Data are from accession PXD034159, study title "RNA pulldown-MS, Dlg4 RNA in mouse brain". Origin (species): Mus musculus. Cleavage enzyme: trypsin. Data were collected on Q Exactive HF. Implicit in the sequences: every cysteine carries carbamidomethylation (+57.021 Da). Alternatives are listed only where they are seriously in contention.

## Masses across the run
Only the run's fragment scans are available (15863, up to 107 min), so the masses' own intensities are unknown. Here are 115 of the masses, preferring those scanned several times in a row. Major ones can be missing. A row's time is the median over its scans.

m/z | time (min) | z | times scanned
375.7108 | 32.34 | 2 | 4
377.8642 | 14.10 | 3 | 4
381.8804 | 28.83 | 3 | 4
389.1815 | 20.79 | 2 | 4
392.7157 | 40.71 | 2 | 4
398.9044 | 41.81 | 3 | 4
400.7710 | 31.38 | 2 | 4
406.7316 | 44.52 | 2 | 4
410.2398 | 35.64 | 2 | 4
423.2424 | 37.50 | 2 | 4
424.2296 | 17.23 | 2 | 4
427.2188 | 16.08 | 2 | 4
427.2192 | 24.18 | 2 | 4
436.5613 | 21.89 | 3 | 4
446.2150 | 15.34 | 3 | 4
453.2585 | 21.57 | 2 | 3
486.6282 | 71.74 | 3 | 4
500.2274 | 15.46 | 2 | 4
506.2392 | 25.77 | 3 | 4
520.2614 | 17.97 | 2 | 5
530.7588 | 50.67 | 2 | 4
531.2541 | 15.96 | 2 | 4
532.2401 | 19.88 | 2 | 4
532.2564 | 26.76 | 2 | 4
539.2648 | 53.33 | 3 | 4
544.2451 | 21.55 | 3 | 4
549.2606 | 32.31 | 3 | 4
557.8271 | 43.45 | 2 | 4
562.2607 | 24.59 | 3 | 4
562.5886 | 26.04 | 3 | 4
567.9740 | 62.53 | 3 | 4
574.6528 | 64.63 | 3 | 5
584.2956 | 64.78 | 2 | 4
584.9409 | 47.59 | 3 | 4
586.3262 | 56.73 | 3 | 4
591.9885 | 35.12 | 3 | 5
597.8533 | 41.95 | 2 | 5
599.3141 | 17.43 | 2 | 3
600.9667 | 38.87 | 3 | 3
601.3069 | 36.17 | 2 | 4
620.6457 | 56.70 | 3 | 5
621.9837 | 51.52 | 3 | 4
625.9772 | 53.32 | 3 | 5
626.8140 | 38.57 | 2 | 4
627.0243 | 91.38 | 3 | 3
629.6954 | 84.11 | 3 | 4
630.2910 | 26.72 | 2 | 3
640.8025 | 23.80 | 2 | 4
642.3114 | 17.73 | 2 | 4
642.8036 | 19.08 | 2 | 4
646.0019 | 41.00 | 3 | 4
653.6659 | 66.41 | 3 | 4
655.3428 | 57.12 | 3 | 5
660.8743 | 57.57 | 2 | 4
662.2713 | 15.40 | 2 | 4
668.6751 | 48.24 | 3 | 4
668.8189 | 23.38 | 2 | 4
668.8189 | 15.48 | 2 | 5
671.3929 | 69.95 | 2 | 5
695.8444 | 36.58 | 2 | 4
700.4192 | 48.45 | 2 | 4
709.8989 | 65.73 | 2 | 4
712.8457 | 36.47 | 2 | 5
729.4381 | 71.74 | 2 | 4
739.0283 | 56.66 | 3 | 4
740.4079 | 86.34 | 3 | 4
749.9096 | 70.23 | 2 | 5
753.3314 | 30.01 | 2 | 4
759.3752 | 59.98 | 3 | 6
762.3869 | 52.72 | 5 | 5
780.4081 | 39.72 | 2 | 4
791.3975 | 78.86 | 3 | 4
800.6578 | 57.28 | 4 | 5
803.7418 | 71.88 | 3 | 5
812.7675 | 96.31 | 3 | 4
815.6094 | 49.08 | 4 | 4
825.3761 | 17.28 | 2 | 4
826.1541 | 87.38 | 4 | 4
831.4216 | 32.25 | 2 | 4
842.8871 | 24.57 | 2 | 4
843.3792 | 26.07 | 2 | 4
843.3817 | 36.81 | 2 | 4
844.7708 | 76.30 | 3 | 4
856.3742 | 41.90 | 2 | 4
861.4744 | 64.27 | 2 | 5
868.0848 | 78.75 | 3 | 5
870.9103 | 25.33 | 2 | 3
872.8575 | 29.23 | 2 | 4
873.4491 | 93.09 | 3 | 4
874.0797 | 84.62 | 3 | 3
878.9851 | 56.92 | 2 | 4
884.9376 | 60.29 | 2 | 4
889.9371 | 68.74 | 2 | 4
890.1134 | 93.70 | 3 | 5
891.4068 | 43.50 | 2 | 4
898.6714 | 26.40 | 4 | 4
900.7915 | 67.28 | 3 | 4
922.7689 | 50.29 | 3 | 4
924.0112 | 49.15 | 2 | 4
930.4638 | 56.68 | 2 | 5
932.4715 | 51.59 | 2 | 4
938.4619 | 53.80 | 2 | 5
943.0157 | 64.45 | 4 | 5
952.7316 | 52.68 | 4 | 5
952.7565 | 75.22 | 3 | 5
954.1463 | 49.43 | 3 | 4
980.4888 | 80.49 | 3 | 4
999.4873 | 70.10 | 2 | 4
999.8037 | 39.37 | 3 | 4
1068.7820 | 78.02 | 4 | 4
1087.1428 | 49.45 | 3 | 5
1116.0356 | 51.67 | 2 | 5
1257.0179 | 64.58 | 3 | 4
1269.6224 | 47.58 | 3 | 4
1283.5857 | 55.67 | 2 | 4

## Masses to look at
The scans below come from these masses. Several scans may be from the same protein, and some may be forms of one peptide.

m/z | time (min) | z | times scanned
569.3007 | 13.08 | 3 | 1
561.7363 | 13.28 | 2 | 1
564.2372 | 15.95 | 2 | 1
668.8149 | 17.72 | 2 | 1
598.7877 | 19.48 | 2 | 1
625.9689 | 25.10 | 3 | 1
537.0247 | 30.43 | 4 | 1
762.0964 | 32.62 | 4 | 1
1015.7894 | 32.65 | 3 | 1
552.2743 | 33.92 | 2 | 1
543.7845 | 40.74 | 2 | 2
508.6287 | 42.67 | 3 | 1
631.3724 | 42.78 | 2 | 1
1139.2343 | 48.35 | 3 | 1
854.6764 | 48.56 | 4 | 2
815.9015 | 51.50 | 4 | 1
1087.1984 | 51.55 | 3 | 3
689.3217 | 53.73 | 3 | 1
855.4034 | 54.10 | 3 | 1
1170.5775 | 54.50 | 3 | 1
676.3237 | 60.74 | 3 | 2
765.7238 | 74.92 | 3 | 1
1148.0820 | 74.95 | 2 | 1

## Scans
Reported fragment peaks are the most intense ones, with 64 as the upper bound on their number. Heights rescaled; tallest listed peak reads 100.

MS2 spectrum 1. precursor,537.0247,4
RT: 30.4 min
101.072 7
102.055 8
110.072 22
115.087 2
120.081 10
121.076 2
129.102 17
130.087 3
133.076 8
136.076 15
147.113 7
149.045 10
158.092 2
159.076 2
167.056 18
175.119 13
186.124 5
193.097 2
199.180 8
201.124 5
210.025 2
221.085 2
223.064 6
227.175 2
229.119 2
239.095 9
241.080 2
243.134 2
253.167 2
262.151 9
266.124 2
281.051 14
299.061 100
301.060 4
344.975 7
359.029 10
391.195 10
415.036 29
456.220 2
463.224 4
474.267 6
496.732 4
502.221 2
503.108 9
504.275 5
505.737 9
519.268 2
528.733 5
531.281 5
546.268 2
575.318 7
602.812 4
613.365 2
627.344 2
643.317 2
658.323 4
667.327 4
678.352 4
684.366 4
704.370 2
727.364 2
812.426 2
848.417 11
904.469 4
Leading candidate: IRLEDGQEN(+0.98)GKTEVAIESR
Match confidence: 90%
Other possibilities: none
Marked peaks:
imm. Q	101.072
imm. E	102.055
y1-NH3	158.092
y1	175.119
b2-NH3	253.167
y2	262.151
y3	391.195
y4	504.275
y5	575.318
y11++	602.812
b5	627.344
y12-H2O++	658.323
y12++	667.327
b6	684.366
b7	812.426
y8	904.469

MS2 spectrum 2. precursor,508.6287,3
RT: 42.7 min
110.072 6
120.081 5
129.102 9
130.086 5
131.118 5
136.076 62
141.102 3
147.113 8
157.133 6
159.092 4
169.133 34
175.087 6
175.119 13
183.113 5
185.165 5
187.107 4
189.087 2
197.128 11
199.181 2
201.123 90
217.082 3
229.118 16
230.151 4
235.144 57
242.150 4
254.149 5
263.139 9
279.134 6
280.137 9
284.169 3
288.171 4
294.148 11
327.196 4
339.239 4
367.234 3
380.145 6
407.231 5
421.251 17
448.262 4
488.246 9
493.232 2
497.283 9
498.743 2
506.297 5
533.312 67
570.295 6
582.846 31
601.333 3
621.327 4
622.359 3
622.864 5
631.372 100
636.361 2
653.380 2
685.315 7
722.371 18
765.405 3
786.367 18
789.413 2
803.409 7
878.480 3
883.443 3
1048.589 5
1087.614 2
Leading candidate: YVPVGLLERPPQR
Match confidence: 99%
Other possibilities: none
Marked peaks:
imm. Y	136.076
VP-CO internal	169.133
y1	175.119
VP internal	197.128
a2	235.144
PVG internal	254.149
b2	263.139
y5++	327.196
PVGL internal	367.234
y11+++	421.251
y7++	448.262
y4	497.283
y9++	533.312
y10++	582.846
y11-NH3++	622.864
y11++	631.372
y5-NH3	636.361
y5	653.380
y6-NH3	765.405
y7-NH3	878.480
y9-NH3	1048.589

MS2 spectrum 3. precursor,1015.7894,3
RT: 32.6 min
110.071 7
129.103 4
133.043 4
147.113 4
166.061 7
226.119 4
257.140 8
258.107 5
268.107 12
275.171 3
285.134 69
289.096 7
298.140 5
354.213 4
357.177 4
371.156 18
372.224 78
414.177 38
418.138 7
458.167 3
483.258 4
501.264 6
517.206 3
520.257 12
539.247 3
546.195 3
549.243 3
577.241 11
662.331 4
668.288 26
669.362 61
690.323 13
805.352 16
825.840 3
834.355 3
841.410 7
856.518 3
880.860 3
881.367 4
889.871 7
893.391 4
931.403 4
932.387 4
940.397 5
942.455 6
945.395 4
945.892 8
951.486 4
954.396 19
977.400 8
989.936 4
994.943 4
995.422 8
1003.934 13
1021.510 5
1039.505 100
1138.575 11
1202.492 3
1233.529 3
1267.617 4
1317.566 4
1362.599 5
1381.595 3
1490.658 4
Leading candidate: FHEYLDGDKQEGACQEVPTGDPAEPGAK
Match confidence: 99%
Other possibilities: none
Marked peaks:
imm. H	110.071
y1-H2O	129.103
imm. C(cam)	133.043
y1	147.113
PGA internal	226.119
a2	257.140
QE internal	258.107
y3	275.171
b2	285.134
CQ internal	289.096
PAE internal	298.140
y4-H2O	354.213
QEV internal	357.177
PTGD internal	371.156
y4	372.224
b3	414.177
CQE internal	418.138
y5-H2O	483.258
y5	501.264
CQEV internal	517.206
y11++	520.257
PTGDPA internal	539.247
a4	549.243
b4	577.241
a5	662.331
y7	669.362
b5	690.323
b6	805.352
b14++	825.840
y9	841.410
b15-H2O++	880.860
b15-NH3++	881.367
b15++	889.871
y10	942.455
b16-H2O++	945.395
b16-NH3++	945.892
b16++	954.396
b8	977.400
b17-NH3++	995.422
b17++	1003.934
y11	1039.505
y12	1138.575
y13	1267.617
b11	1362.599
b13	1490.658

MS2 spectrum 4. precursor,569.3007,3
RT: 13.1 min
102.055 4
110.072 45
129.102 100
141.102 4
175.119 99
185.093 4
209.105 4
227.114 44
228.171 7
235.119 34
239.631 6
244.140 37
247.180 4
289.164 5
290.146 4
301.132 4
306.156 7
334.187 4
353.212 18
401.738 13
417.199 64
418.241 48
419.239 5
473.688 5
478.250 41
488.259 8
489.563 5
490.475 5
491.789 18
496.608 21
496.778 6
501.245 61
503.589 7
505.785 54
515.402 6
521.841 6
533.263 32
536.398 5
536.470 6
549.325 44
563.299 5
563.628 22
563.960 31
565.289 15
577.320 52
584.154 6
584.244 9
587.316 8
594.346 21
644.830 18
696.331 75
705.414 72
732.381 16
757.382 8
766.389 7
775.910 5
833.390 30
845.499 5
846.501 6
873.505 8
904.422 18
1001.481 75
Leading candidate: SRPHVKPAHYDKDR
Match confidence: 99%
Other possibilities: none
Marked peaks:
imm. H	110.072
y1	175.119
AH internal	209.105
b2-NH3	227.114
VK internal	228.171
PH internal	235.119
b4++	239.631
b2	244.140
b5++	289.164
y2	290.146
HY internal	301.132
PAH internal	306.156
PHV internal	334.187
b6++	353.212
b7++	401.738
y6++	417.199
y3	418.241
b4	478.250
y12+++	488.259
b9-H2O++	496.778
y8++	501.245
b9++	505.785
y4	533.263
a5	549.325
prec-H2O+++	563.299
prec-NH3+++	563.628
prec-NH3+++ M+1	563.960
y9++	565.289
b5	577.320
PAHYD internal	584.244
b10++	587.316
b11++	644.830
y5	696.331
b6	705.414
b13-H2O++	757.382
b13++	766.389
y6	833.390
b8	873.505
y7	904.422
y8	1001.481

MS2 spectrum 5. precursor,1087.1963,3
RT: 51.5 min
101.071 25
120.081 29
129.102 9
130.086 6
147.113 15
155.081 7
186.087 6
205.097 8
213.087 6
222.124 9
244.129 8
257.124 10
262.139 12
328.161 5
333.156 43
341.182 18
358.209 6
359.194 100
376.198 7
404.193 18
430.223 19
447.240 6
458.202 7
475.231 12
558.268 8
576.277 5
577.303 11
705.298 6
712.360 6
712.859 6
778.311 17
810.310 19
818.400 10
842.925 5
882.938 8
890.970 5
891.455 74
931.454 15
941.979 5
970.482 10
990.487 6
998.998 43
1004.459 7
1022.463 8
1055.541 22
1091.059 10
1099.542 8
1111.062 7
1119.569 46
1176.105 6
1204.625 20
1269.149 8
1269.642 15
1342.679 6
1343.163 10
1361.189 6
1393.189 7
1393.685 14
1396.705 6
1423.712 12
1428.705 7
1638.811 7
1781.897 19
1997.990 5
Leading candidate: FGQAATM(+15.99)EGIGAIGGTPPAFNRPAPGAEFAPN(+0.98)K
Match confidence: 99%
Other possibilities: none
Marked peaks:
imm. Q	101.071
imm. F	120.081
y1-H2O	129.102
y1-NH3	130.086
y1	147.113
PG internal	155.081
GQ internal	186.087
b2	205.097
PN(+0.98) internal	213.087
y2-H2O	244.129
GQA internal	257.124
y2	262.139
GQAA internal	328.161
b3	333.156
y3-H2O	341.182
y3	359.194
a4	376.198
b4	404.193
y4	430.223
b5-NH3	458.202
b5	475.231
b6-H2O	558.268
b6	576.277
y5	577.303
b7-H2O	705.298
y16++	842.925
y17-NH3++	882.938
y17++	891.455
y9	931.454
y18++	941.979
y19++	970.482
y20-NH3++	990.487
y20++	998.998
b10-H2O	1004.459
b10	1022.463
y21++	1055.541
y22++	1091.059
y11	1099.542
y23-NH3++	1111.062
y23++	1119.569
y24++	1176.105
y25++	1204.625
y26++	1269.149
y26++ M+1	1269.642
y27++	1342.679
y28-CH4SO++	1361.189
y28++	1393.189
y28++ M+1	1393.685
y29-CH4SO++	1396.705
y29++	1428.705
y17	1781.897

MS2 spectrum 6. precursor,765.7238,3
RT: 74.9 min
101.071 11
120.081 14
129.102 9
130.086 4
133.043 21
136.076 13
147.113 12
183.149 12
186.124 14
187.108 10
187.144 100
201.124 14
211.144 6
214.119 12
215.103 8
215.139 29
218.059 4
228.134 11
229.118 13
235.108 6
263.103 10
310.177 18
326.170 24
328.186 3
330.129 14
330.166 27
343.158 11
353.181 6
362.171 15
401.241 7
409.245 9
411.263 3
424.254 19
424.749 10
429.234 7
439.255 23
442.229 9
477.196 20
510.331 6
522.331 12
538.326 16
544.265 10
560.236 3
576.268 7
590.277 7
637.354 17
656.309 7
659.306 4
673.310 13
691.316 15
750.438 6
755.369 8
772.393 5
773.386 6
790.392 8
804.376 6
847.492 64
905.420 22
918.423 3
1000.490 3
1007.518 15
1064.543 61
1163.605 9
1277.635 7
Leading candidate: TIDVDFVDINVGCPIDLVYK
Match confidence: 99%
Other possibilities: none
Marked peaks:
imm. F	120.081
y1-H2O	129.102
y1-NH3	130.086
imm. C(cam)	133.043
imm. Y	136.076
y1	147.113
PI-CO internal	183.149
NV-CO internal	186.124
DV-CO internal	187.108
a2	187.144
ID-CO internal	201.124
PI internal	211.144
NV internal	214.119
DV internal	215.103
b2	215.139
GC internal	218.059
IN internal	228.134
ID internal	229.118
DF-CO internal	235.108
DF internal	263.103
y2	310.177
PID internal	326.170
IDV internal	328.186
DVD internal	330.129
b3	330.166
DIN internal	343.158
VDF internal	362.171
a4	401.241
y3	409.245
y7++	424.254
b4	429.234
PIDL internal	439.255
VDIN internal	442.229
DVDF internal	477.196
y4	522.331
PIDLV internal	538.326
b5	544.265
y5	637.354
b6-H2O	673.310
y6	750.438
b7-H2O	772.393
b7	790.392
y7	847.492
b8	905.420
b9-H2O	1000.490
y8	1007.518
y9	1064.543
y10	1163.605
y11	1277.635

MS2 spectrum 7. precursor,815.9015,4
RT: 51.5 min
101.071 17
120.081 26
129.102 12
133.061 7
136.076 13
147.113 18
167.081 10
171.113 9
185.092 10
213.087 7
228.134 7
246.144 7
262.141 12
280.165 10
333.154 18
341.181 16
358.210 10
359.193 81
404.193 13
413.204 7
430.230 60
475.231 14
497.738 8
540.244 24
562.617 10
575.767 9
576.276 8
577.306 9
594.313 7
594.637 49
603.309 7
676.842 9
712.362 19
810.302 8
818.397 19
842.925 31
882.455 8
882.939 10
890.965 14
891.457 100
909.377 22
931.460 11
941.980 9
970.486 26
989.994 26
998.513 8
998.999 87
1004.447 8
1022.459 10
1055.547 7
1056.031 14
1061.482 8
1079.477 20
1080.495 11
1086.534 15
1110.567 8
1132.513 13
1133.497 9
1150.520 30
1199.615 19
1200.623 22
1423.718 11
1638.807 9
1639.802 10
Leading candidate: FGEAATM(+15.99)EGIGAIGGTPPAFNRPAPGAEFAPN(+0.98)K
Match confidence: 90%
Other possibilities: none
Marked peaks:
imm. F	120.081
y1-H2O	129.102
y1	147.113
GI internal	171.113
PN(+0.98)-CO internal	185.092
PN(+0.98) internal	213.087
GIG internal	228.134
y2	262.141
AFN internal	333.154
y3-H2O	341.181
y3	359.193
y4-NH3	413.204
y4	430.230
y5	577.306
y17+++	594.637
y13-NH3++	676.842
y16++	842.925
y17-H2O++	882.455
y17-NH3++	882.939
y17++	891.457
y9	931.460
y18++	941.980
y19++	970.486
y20-H2O++	989.994
y20++	998.999
y21++	1055.547
y23-H2O++	1110.567
b12-H2O	1133.497

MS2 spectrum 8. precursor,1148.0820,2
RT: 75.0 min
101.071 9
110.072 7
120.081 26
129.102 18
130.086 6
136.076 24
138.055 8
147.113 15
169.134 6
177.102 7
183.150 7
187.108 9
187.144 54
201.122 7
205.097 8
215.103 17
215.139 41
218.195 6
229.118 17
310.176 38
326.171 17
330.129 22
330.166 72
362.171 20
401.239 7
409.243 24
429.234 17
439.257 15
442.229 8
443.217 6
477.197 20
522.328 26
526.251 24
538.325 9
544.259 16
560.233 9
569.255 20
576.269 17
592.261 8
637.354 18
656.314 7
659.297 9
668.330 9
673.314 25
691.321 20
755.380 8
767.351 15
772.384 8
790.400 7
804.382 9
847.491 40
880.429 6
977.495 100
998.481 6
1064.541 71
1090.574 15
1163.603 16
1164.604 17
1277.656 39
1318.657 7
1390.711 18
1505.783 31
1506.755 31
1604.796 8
The same neutral mass as scan 6, at another charge and at about the same time. Recurring here: scan 6's y2, y3, y4, y5, y7, y9, y10 and y11.
Leading candidate: TIDVDFVDINVGCPIDLVYK
Match confidence: 99%
Other possibilities: none
Marked peaks:
imm. F	120.081
y1-H2O	129.102
y1-NH3	130.086
imm. Y	136.076
y1	147.113
DV-CO internal	187.108
a2	187.144
ID-CO internal	201.122
DV internal	215.103
b2	215.139
ID internal	229.118
y2	310.176
PID internal	326.171
DVD internal	330.129
b3	330.166
VDF internal	362.171
a4	401.239
y3	409.243
b4	429.234
PIDL internal	439.257
VDIN internal	442.229
IDVD internal	443.217
DVDF internal	477.197
y4	522.328
b5-H2O	526.251
PIDLV internal	538.325
b5	544.259
y5	637.354
b6-H2O	673.314
b6	691.321
b7-H2O	772.384
b7	790.400
y7	847.491
y9	1064.541
y10	1163.603
y10 M+1	1164.604
y11	1277.656
y13	1505.783

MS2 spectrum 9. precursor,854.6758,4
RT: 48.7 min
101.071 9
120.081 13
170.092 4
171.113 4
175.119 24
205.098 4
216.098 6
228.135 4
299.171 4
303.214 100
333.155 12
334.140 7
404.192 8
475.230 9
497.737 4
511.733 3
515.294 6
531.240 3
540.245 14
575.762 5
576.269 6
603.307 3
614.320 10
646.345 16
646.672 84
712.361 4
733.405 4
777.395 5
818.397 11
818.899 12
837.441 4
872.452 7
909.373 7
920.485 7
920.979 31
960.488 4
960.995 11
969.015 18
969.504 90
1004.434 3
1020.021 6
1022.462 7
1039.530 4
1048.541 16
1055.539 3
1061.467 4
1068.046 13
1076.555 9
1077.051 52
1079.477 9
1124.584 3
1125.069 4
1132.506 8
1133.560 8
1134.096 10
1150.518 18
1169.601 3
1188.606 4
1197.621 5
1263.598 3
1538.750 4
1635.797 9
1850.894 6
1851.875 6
Against scan 5, this peptide measures about 156.11 Da heavier. The peaks in common include scan 5's b2, b3, b4, b5 and b10. Moved by the same mass, divided by the ion's charge: that scan's y1 to 303.214 (y2 here), y3 to 515.294 (y4 here), y5 to 733.405 (y6 here), y16++ to 920.979 (y17++ here), y17++ to 969.504 (y18++ here).
Leading candidate: FGQAATM(+15.99)EGIGAIGGTPPAFNRPAPGAEFAPN(+0.98)KR
Match confidence: 98%
Other possibilities: none
Marked peaks:
imm. Q	101.071
imm. F	120.081
GI internal	171.113
y1	175.119
b2	205.098
GGT internal	216.098
GIG internal	228.135
GIGA internal	299.171
y2	303.214
b3	333.155
b4	404.192
b5	475.230
y4	515.294
y17+++	614.320
y18+++	646.672
y6	733.405
y16++	872.452
b9	909.373
y17++	920.979
y18-H2O++	960.488
y18-NH3++	960.995
y18++	969.504
y19++	1020.021
b10	1022.462
y20-H2O++	1039.530
y20++	1048.541
b11-H2O	1061.467
y21-H2O++	1068.046
y21++	1077.051
b11	1079.477
y22-H2O++	1124.584
y22-NH3++	1125.069
b12-H2O	1132.506
b12	1150.518
y24-H2O++	1188.606
y24++	1197.621
b13	1263.598

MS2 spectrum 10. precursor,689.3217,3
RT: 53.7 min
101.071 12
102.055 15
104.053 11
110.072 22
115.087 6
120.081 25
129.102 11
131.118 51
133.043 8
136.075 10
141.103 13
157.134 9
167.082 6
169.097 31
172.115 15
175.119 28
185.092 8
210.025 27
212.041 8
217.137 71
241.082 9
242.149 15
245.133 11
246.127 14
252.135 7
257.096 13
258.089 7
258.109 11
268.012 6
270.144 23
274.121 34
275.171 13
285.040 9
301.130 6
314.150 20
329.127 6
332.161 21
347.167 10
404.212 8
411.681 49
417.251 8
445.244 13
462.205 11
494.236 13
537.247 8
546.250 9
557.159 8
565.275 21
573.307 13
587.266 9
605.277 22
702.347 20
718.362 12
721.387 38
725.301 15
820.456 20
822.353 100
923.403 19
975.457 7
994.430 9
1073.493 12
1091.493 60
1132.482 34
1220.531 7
Leading candidate: LCPSFLQEPATPCAFGDR
Match confidence: 99%
Other possibilities: none
Marked peaks:
imm. Q	101.071
imm. E	102.055
imm. F	120.081
imm. C(cam)	133.043
PA-CO internal	141.103
PS-H2O internal	167.082
PA internal	169.097
y1	175.119
PS internal	185.092
LQ internal	242.149
a2	246.127
PAT-H2O internal	252.135
CP internal	258.089
QE internal	258.109
PAT internal	270.144
b2	274.121
PSF-H2O internal	314.150
PCA internal	329.127
PSF internal	332.161
y3	347.167
y7++	411.681
PSFL internal	445.244
y8++	462.205
y4	494.236
y10-H2O++	537.247
y10++	546.250
y5	565.275
b5-H2O	587.266
b5	605.277
PSFLQE internal	702.347
b6	718.362
y6	725.301
y7	822.353
y8	923.403
b8	975.457
y9	994.430
y10-H2O	1073.493
y10	1091.493
y11	1220.531

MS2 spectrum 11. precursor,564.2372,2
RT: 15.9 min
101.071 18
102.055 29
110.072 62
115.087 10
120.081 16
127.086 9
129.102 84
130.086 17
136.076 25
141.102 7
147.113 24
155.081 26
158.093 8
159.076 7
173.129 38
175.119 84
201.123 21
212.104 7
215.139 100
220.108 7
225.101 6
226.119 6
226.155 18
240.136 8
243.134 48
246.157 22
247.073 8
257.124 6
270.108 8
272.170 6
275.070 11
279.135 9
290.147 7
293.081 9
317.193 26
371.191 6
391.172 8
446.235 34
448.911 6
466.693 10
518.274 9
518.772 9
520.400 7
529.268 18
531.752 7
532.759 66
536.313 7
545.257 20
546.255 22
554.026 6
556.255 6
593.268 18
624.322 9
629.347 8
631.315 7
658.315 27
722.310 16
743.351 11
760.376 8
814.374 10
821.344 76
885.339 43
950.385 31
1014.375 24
Leading candidate: LEM(+31.99)EM(+15.99)EAAR
Match confidence: 90%
Other possibilities: none
Marked peaks:
imm. E	102.055
y1-NH3	158.093
y1	175.119
a2	215.139
b2	243.134
y2	246.157
y3	317.193
y4	446.235
y5-CH4SO	529.268
y5	593.268
y6-CH4SO	658.315
y6	722.310
y7-CH4SO	821.344
y7	885.339
y8-CH4SO	950.385
y8	1014.375

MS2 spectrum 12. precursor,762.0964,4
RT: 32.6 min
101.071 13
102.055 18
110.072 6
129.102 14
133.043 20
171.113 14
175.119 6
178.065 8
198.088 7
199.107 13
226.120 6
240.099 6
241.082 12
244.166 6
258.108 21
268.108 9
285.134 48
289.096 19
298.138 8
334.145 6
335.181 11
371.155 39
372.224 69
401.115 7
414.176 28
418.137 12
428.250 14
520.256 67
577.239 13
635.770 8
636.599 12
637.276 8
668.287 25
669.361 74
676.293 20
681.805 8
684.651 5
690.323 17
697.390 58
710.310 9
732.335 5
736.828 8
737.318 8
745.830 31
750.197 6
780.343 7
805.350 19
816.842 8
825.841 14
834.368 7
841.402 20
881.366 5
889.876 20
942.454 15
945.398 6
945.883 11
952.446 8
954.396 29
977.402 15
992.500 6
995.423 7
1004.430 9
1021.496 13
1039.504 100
Same neutral mass as scan 3, in a different charge state and at about the same time. Shared peaks include scan 3's b15++, b16++, y4, y7, y9, y10, y11 and y11++.
Leading candidate: FHEYLDGDKQEGACQEVPTGDPAEPGAK
Match confidence: 99%
Other possibilities: none
Marked peaks:
imm. Q	101.071
imm. E	102.055
imm. H	110.072
y1-H2O	129.102
imm. C(cam)	133.043
PT-CO internal	171.113
PT internal	199.107
PGA internal	226.120
QE-H2O internal	240.099
QE internal	258.108
b2	285.134
CQ internal	289.096
PAE internal	298.138
y7++	335.181
PTGD internal	371.155
y4	372.224
b3	414.176
CQE internal	418.137
y11++	520.256
b4	577.239
b16+++	636.599
y7	669.361
b11++	681.805
b5	690.323
b12++	710.310
b13-H2O++	736.828
b13-NH3++	737.318
b13++	745.830
b6	805.350
b14-H2O++	816.842
b14++	825.841
y9	841.402
b15-NH3++	881.366
b15++	889.876
y10	942.454
b16-H2O++	945.398
b16-NH3++	945.883
b16++	954.396
b8	977.402
b17-NH3++	995.423
y11-H2O	1021.496
y11	1039.504

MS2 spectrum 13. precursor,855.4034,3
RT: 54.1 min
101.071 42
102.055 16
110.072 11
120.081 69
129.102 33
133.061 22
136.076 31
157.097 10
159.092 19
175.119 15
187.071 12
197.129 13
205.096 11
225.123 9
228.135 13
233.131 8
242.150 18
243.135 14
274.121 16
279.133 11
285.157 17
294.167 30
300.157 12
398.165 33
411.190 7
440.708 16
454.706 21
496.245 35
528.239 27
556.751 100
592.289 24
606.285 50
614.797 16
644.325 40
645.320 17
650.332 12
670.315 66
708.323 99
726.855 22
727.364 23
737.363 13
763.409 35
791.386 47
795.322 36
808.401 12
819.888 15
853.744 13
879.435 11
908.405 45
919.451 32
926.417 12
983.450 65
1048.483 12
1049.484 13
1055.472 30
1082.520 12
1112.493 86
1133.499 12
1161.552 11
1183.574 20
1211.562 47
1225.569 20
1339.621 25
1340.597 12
Leading candidate: RHPCEDIFGVQLEGAFPDTM(+15.99)TK
Match confidence: 99%
Other possibilities: none
Marked peaks:
imm. Q	101.071
imm. E	102.055
imm. H	110.072
imm. F	120.081
y1-H2O	129.102
GV internal	157.097
EG internal	187.071
FG internal	205.096
LE-H2O internal	225.123
VQ internal	228.135
QL internal	242.150
LE internal	243.135
GVQ internal	285.157
b2	294.167
LEG internal	300.157
b6++	398.165
b7++	454.706
y4	496.245
b8++	528.239
b9++	556.751
b10++	606.285
y6-CH4SO	644.325
b11++	670.315
y6	708.323
b12++	726.855
b6	795.322
b14++	819.888
b7	908.405
y9-CH4SO	919.451
y9	983.450
b8	1055.472
b9	1112.493
a10	1183.574
b10	1211.562
y11	1225.569
b11	1339.621

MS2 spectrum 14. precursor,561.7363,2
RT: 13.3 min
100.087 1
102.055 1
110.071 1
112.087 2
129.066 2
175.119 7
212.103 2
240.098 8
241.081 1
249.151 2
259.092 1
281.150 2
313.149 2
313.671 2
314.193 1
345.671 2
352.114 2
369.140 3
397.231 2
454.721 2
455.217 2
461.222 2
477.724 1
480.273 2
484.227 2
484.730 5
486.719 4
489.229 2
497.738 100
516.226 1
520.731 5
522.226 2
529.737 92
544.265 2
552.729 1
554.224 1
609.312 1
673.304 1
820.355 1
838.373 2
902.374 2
Leading candidate: (-17.03)-QQEEM(+15.99)M(+15.99)RR
Match confidence: 90%
Other possibilities: none
Marked peaks:
imm. E	102.055
imm. R-NH3	112.087
y1	175.119
a2	212.103
b2	240.098
y4-CH4SO++	281.150
y4++	313.149
y2-NH3	314.193
b3-NH3	352.114
b3	369.140
y3-NH3	461.222
prec-CH4SO++	529.737
prec-H2O++	552.729

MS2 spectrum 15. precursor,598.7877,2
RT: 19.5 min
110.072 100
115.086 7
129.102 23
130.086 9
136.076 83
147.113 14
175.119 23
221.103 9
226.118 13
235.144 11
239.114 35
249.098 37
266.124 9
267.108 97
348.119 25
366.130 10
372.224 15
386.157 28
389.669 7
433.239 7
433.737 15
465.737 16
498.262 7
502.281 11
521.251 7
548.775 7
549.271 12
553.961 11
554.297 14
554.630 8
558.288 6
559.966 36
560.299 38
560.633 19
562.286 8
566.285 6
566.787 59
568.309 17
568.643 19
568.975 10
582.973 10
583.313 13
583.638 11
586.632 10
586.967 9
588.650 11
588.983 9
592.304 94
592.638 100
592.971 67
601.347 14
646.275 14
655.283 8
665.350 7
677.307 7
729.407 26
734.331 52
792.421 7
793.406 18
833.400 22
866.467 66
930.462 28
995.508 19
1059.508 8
Leading candidate: HEHQVM(+15.99)LMR
Match confidence: 85%
Other possibilities: HEHQVMLM(+15.99)R (15%)
Marked peaks, taking the likeliest candidate:
imm. H	110.072
y1	175.119
a2	239.114
b2-H2O	249.098
b2	267.108
b3-H2O	386.157
b6++	389.669
y7-CH4SO++	433.737
y7++	465.737
y4-CH4SO	502.281
y8-H2O++	521.251
y4	566.285
prec-CH4SO++	566.787
y5-CH4SO	601.347
y5	665.350
y6-CH4SO	729.407
y6	793.406
y7-CH4SO	866.467
y7	930.462
y8-CH4SO	995.508
y8	1059.508

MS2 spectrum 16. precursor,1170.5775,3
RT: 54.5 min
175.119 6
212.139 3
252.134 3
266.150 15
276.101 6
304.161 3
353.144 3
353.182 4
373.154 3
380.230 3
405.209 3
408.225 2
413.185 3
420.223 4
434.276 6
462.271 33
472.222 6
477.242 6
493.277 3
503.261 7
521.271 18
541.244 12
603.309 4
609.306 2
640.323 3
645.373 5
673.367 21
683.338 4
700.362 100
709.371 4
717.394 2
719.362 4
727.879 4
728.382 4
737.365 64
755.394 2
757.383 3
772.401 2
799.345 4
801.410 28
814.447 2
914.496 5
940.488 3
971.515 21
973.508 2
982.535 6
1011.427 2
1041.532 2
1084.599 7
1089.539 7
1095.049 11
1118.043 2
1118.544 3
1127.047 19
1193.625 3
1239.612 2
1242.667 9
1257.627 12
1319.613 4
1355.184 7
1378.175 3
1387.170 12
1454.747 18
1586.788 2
Leading candidate: GAM(+15.99)PPAPVPPGTPAPPGPATMM(+15.99)PDGTLGLTPPTTER
Match confidence: 45%
Other possibilities: GAM(+15.99)PPAPVPPGTPAPPGPATM(+15.99)MPDGTLGLTPPTTER (40%)
Marked peaks, taking the likeliest candidate:
y1	175.119
PPG internal	252.134
PPA internal	266.150
b3	276.101
y2	304.161
PPGT internal	353.182
b4	373.154
y3	405.209
AM(+15.99)PP internal	413.185
PAPPG internal	420.223
PPAPV internal	462.271
b6-CH4SO	477.242
PPGTPA internal	521.271
b6	541.244
y5	603.309
b8-CH4SO	673.367
y6-NH3	683.338
y6	700.362
a8	709.371
y14++	727.879
y14++ M+1	728.382
b8	737.365
y7	801.410
y8	914.496
y9	971.515
y10	1084.599
b12	1089.539
y22-CH4SO++	1095.049
y22-H2O++	1118.043
y22-NH3++	1118.544
y22++	1127.047
b14-CH4SO	1193.625
b14-H2O	1239.612
y12	1242.667
b14	1257.627
y28-CH4SO++	1355.184
y28-H2O++	1378.175
y28++	1387.170
y14	1454.747

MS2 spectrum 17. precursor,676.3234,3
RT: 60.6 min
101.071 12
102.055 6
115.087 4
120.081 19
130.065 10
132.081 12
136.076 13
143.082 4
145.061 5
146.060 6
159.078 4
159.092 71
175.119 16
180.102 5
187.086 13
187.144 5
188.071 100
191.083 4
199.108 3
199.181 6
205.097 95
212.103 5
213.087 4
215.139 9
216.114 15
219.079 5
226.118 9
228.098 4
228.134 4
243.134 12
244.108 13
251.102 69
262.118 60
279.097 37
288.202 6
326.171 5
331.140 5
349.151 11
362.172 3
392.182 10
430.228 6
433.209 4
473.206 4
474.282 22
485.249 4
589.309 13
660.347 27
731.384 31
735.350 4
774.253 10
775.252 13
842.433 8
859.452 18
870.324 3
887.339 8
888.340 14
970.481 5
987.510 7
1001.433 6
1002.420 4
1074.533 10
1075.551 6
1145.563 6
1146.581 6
Leading candidate: DYLETLM(+15.99)ASQQAADWIR
Match confidence: 99%
Other possibilities: none
Marked peaks:
imm. Q	101.071
imm. E	102.055
imm. Y	136.076
imm. W	159.092
y1	175.119
a2	251.102
b2	279.097
y2	288.202
TLM(+15.99) internal	362.172
b3	392.182
y7++	430.228
TLM(+15.99)A internal	433.209
y3	474.282
y8-H2O++	485.249
y4	589.309
y5	660.347
y6	731.384
b6	735.350
y8-NH3	970.481
y8	987.510
y9	1074.533
y10	1145.563

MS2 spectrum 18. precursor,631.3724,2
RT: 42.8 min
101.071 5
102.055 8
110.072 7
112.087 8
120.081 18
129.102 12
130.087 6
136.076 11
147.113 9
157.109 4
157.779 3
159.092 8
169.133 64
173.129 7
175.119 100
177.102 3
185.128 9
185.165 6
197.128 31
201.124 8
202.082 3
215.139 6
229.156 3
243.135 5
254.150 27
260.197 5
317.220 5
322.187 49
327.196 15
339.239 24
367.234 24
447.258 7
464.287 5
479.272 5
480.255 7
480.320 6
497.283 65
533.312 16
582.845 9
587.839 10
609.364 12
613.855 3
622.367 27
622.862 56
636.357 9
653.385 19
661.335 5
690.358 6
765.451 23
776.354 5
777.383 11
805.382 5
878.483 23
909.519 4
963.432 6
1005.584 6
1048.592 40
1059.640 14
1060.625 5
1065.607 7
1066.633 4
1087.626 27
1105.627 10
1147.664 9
Compared with scan 2, the neutral mass is about 262.13 Da lighter. Shared peaks include scan 2's y1, y4, y5, y5++, y9++ and y10++.
Leading candidate: PVGLLERPPQR
Match confidence: 99%
Other possibilities: none
Marked peaks:
imm. Q	101.071
imm. E	102.055
imm. R-NH3	112.087
y1-H2O	157.109
a2	169.133
y1	175.119
b2	197.128
LE-CO internal	215.139
LE internal	243.135
b3	254.150
y5++	327.196
a4	339.239
b4	367.234
y4-H2O	479.272
y4-NH3	480.255
b5	480.320
y4	497.283
y9++	533.312
y10++	582.845
b6	609.364
prec-H2O++	622.367
prec-NH3++	622.862
y5-NH3	636.357
y5	653.385
y7-NH3	878.483
y9-NH3	1048.592
y9	1065.607
b10	1087.626
y10-NH3	1147.664

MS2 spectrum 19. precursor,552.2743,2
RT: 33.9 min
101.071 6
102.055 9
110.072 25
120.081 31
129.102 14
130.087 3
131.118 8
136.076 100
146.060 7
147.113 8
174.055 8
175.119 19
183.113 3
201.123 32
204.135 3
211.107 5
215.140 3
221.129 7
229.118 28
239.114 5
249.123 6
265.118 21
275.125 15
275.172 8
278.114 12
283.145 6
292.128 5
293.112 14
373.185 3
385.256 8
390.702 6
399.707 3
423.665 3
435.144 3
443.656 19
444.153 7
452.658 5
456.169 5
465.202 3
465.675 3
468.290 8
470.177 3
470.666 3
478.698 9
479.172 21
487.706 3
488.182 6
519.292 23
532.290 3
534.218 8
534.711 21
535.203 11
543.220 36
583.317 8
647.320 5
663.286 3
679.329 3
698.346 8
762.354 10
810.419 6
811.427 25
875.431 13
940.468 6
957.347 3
Leading candidate: VELDN(+0.98)M(+15.99)PLR
Match confidence: 90%
Other possibilities: none
Marked peaks:
imm. E	102.055
y1	175.119
a2	201.123
b2-H2O	211.107
b2	229.118
y3	385.256
y4-CH4SO	468.290
y4	532.290
y5-CH4SO	583.317
y5	647.320
y6-CH4SO	698.346
y7-CH4SO	811.427
y7	875.431
y8-CH4SO	940.468

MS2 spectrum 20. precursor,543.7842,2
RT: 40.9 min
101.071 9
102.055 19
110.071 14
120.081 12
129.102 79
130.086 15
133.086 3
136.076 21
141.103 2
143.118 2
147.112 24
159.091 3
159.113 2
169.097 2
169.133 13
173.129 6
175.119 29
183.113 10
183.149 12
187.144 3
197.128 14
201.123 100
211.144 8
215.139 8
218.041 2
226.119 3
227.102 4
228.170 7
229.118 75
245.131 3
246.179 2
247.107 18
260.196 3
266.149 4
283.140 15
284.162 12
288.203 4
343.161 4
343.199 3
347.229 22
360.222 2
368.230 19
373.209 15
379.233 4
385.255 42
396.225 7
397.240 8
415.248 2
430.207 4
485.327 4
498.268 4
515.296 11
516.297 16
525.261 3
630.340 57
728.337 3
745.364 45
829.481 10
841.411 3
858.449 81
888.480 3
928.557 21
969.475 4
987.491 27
Against scan 19, this peptide measures about 16.98 Da lighter. Recurring here: that scan's b2, y1 and y3. Shifted by that mass: that scan's y5 to 630.340, y7 to 858.449.
Leading candidate: VELDNMPLR
Match confidence: 99%
Other possibilities: none
Marked peaks:
imm. E	102.055
y1	175.119
PL-CO internal	183.149
a2	201.123
PL internal	211.144
b2	229.118
y2	288.203
LDN internal	343.161
y3-NH3	368.230
y3	385.255
y4	516.297
y5	630.340
y6-NH3	728.337
y6	745.364
y7	858.449
y8-H2O	969.475
y8	987.491

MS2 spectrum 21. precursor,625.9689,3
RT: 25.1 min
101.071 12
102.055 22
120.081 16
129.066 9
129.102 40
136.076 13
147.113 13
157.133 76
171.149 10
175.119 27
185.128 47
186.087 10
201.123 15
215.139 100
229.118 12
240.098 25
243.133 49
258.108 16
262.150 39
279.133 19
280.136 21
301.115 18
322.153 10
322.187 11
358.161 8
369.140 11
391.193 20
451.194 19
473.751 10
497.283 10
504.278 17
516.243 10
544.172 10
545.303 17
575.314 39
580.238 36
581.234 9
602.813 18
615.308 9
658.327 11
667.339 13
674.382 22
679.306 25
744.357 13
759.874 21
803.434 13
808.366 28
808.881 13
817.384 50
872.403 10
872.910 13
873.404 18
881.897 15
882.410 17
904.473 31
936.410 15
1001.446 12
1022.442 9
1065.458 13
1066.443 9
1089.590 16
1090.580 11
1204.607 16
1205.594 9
Relative to scan 1, this peptide measures about 269.18 Da lighter. Shared peaks include that scan's y1, y2, y3, y4, y5, y8, y11++ and y12++. Shifted by that mass: scan 1's b5 to 358.161 (b3 here).
Leading candidate: LEDGQEN(+0.98)GKTEVAIESR
Match confidence: 99%
Other possibilities: none
Marked peaks:
imm. Q	101.071
imm. E	102.055
AI-CO internal	157.133
y1	175.119
AI internal	185.128
GQ internal	186.087
EV-CO internal	201.123
a2	215.139
EV internal	229.118
QE-H2O internal	240.098
b2	243.133
QE internal	258.108
y2	262.150
DGQ internal	301.115
b3	358.161
y3	391.193
y4	504.278
y10++	545.303
y5	575.314
y11++	602.813
y12-H2O++	658.327
y12++	667.339
y6	674.382
y14++	759.874
y15-NH3++	808.881
y15++	817.384
y16-H2O++	872.910
y16-H2O++ M+1	873.404
y8	904.473
y10	1089.590
y11	1204.607

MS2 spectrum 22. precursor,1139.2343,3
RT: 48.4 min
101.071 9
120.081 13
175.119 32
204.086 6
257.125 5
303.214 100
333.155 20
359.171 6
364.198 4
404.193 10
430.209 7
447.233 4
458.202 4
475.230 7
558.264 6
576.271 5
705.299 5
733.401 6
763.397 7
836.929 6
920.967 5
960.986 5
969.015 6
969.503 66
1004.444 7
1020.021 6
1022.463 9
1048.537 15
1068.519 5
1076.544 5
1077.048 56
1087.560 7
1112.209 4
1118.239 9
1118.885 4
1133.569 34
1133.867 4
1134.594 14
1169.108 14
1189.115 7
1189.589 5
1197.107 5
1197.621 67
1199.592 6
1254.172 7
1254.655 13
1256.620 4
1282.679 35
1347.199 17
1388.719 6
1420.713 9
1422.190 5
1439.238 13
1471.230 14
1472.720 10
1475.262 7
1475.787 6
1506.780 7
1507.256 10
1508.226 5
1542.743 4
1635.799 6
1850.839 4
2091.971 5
Leading candidate: FGQAATM(+15.99)EGIGAIGGTPPAFNRPAPGAEFAPNKR as its M+1 isotope
Match confidence: 90%
Other possibilities: none
Marked peaks:
imm. Q	101.071
imm. F	120.081
y1	175.119
GQA internal	257.125
y2	303.214
b3	333.155
b4	404.193
PAFN internal	430.209
a5	447.233
b5-NH3	458.202
b5	475.230
b6-H2O	558.264
b6	576.271
b7-H2O	705.299
y18++	969.015
b10-H2O	1004.444
b10	1022.463
y21++	1076.544
y21++ M+1	1077.048
y12	1254.655
b14-CH4SO	1256.620
y14-H2O	1506.780

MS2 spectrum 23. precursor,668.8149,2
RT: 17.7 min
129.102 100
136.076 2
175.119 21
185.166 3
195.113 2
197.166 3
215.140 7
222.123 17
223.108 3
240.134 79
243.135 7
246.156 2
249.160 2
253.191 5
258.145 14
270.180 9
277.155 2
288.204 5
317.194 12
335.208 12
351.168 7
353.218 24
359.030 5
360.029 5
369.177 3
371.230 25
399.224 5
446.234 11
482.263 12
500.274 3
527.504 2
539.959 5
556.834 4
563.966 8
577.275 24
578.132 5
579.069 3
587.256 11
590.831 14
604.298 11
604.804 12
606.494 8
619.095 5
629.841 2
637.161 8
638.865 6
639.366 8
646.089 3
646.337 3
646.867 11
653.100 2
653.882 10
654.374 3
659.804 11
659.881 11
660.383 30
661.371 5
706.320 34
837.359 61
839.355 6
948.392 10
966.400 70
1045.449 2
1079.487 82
Against scan 11, the neutral mass is about 209.16 Da heavier. Recurring here: scan 11's y1, y2, y3 and y4.
Leading candidate: EKLEMEMEAAR
Match confidence: 99%
Other possibilities: none
Marked peaks:
y1	175.119
LE-CO internal	215.140
b2-H2O	240.134
LE internal	243.135
y2	246.156
b2	258.145
y3	317.194
b3-H2O	353.218
b3	371.230
y4	446.234
b4-H2O	482.263
b4	500.274
y5	577.275
y10++	604.298
y10++ M+1	604.804
prec-H2O++	659.804
y6	706.320
y7	837.359
y8-H2O	948.392
y8	966.400
y9	1079.487

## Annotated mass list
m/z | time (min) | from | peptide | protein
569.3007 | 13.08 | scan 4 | SRPHVKPAHYDKDR | Dus3l
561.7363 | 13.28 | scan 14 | (-17.03)-QQEEM(+15.99)M(+15.99)RR | Nono
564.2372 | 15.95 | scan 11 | LEM(+31.99)EM(+15.99)EAAR | Nono
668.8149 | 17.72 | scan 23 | EKLEMEMEAAR | Nono
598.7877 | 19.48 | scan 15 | HEHQVM(+15.99)LMR (site uncertain) | Nono
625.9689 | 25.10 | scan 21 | LEDGQEN(+0.98)GKTEVAIESR | Dus3l
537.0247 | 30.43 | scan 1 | IRLEDGQEN(+0.98)GKTEVAIESR | Dus3l
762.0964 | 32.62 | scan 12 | FHEYLDGDKQEGACQEVPTGDPAEPGAK | Dus3l
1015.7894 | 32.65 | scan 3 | FHEYLDGDKQEGACQEVPTGDPAEPGAK | Dus3l
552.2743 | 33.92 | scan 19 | VELDN(+0.98)M(+15.99)PLR | Nono
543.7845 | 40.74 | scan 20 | VELDNMPLR | Nono
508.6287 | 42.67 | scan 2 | YVPVGLLERPPQR | Dus3l
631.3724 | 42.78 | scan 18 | PVGLLERPPQR | Dus3l
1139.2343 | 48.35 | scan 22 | FGQAATM(+15.99)EGIGAIGGTPPAFNRPAPGAEFAPNKR as its M+1 isotope | Nono
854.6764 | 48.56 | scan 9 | FGQAATM(+15.99)EGIGAIGGTPPAFNRPAPGAEFAPN(+0.98)KR | Nono
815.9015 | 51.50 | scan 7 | FGEAATM(+15.99)EGIGAIGGTPPAFNRPAPGAEFAPN(+0.98)K | Nono (or a close relative)
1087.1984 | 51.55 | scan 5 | FGQAATM(+15.99)EGIGAIGGTPPAFNRPAPGAEFAPN(+0.98)K | Nono
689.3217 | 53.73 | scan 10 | LCPSFLQEPATPCAFGDR | Dus3l
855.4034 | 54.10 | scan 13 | RHPCEDIFGVQLEGAFPDTM(+15.99)TK | Dus3l
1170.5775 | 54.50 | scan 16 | GAM(+15.99)PPAPVPPGTPAPPGPATMM(+15.99)PDGTLGLTPPTTER (site uncertain) | Nono
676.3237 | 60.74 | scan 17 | DYLETLM(+15.99)ASQQAADWIR | Dus3l
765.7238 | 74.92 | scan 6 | TIDVDFVDINVGCPIDLVYK | Dus3l
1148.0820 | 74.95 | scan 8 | TIDVDFVDINVGCPIDLVYK | Dus3l

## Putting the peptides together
- Scans 1, 2, 3, 4, 6, 8, 10, 12, 13, 17, 18 and 21: 10 peptides of tRNA-dihydrouridine(47) synthase [NAD(P)(+)]-like (Dus3l, Q91XI1). These scans cover residues 37-64, 66-84, 98-129, 342-363, 371-390, 572-584 and 596-612 of its 637 residues.
- Scans 5, 7, 9, 11, 14, 15, 16, 19, 20, 22 and 23: 9 peptides of Non-POU domain-containing octamer-binding protein (Nono, Q99K48). These scans cover residues 129-137, 296-315, 360-367 and 401-470 of its 473 residues. 1 of the peptides could also come from a close relative.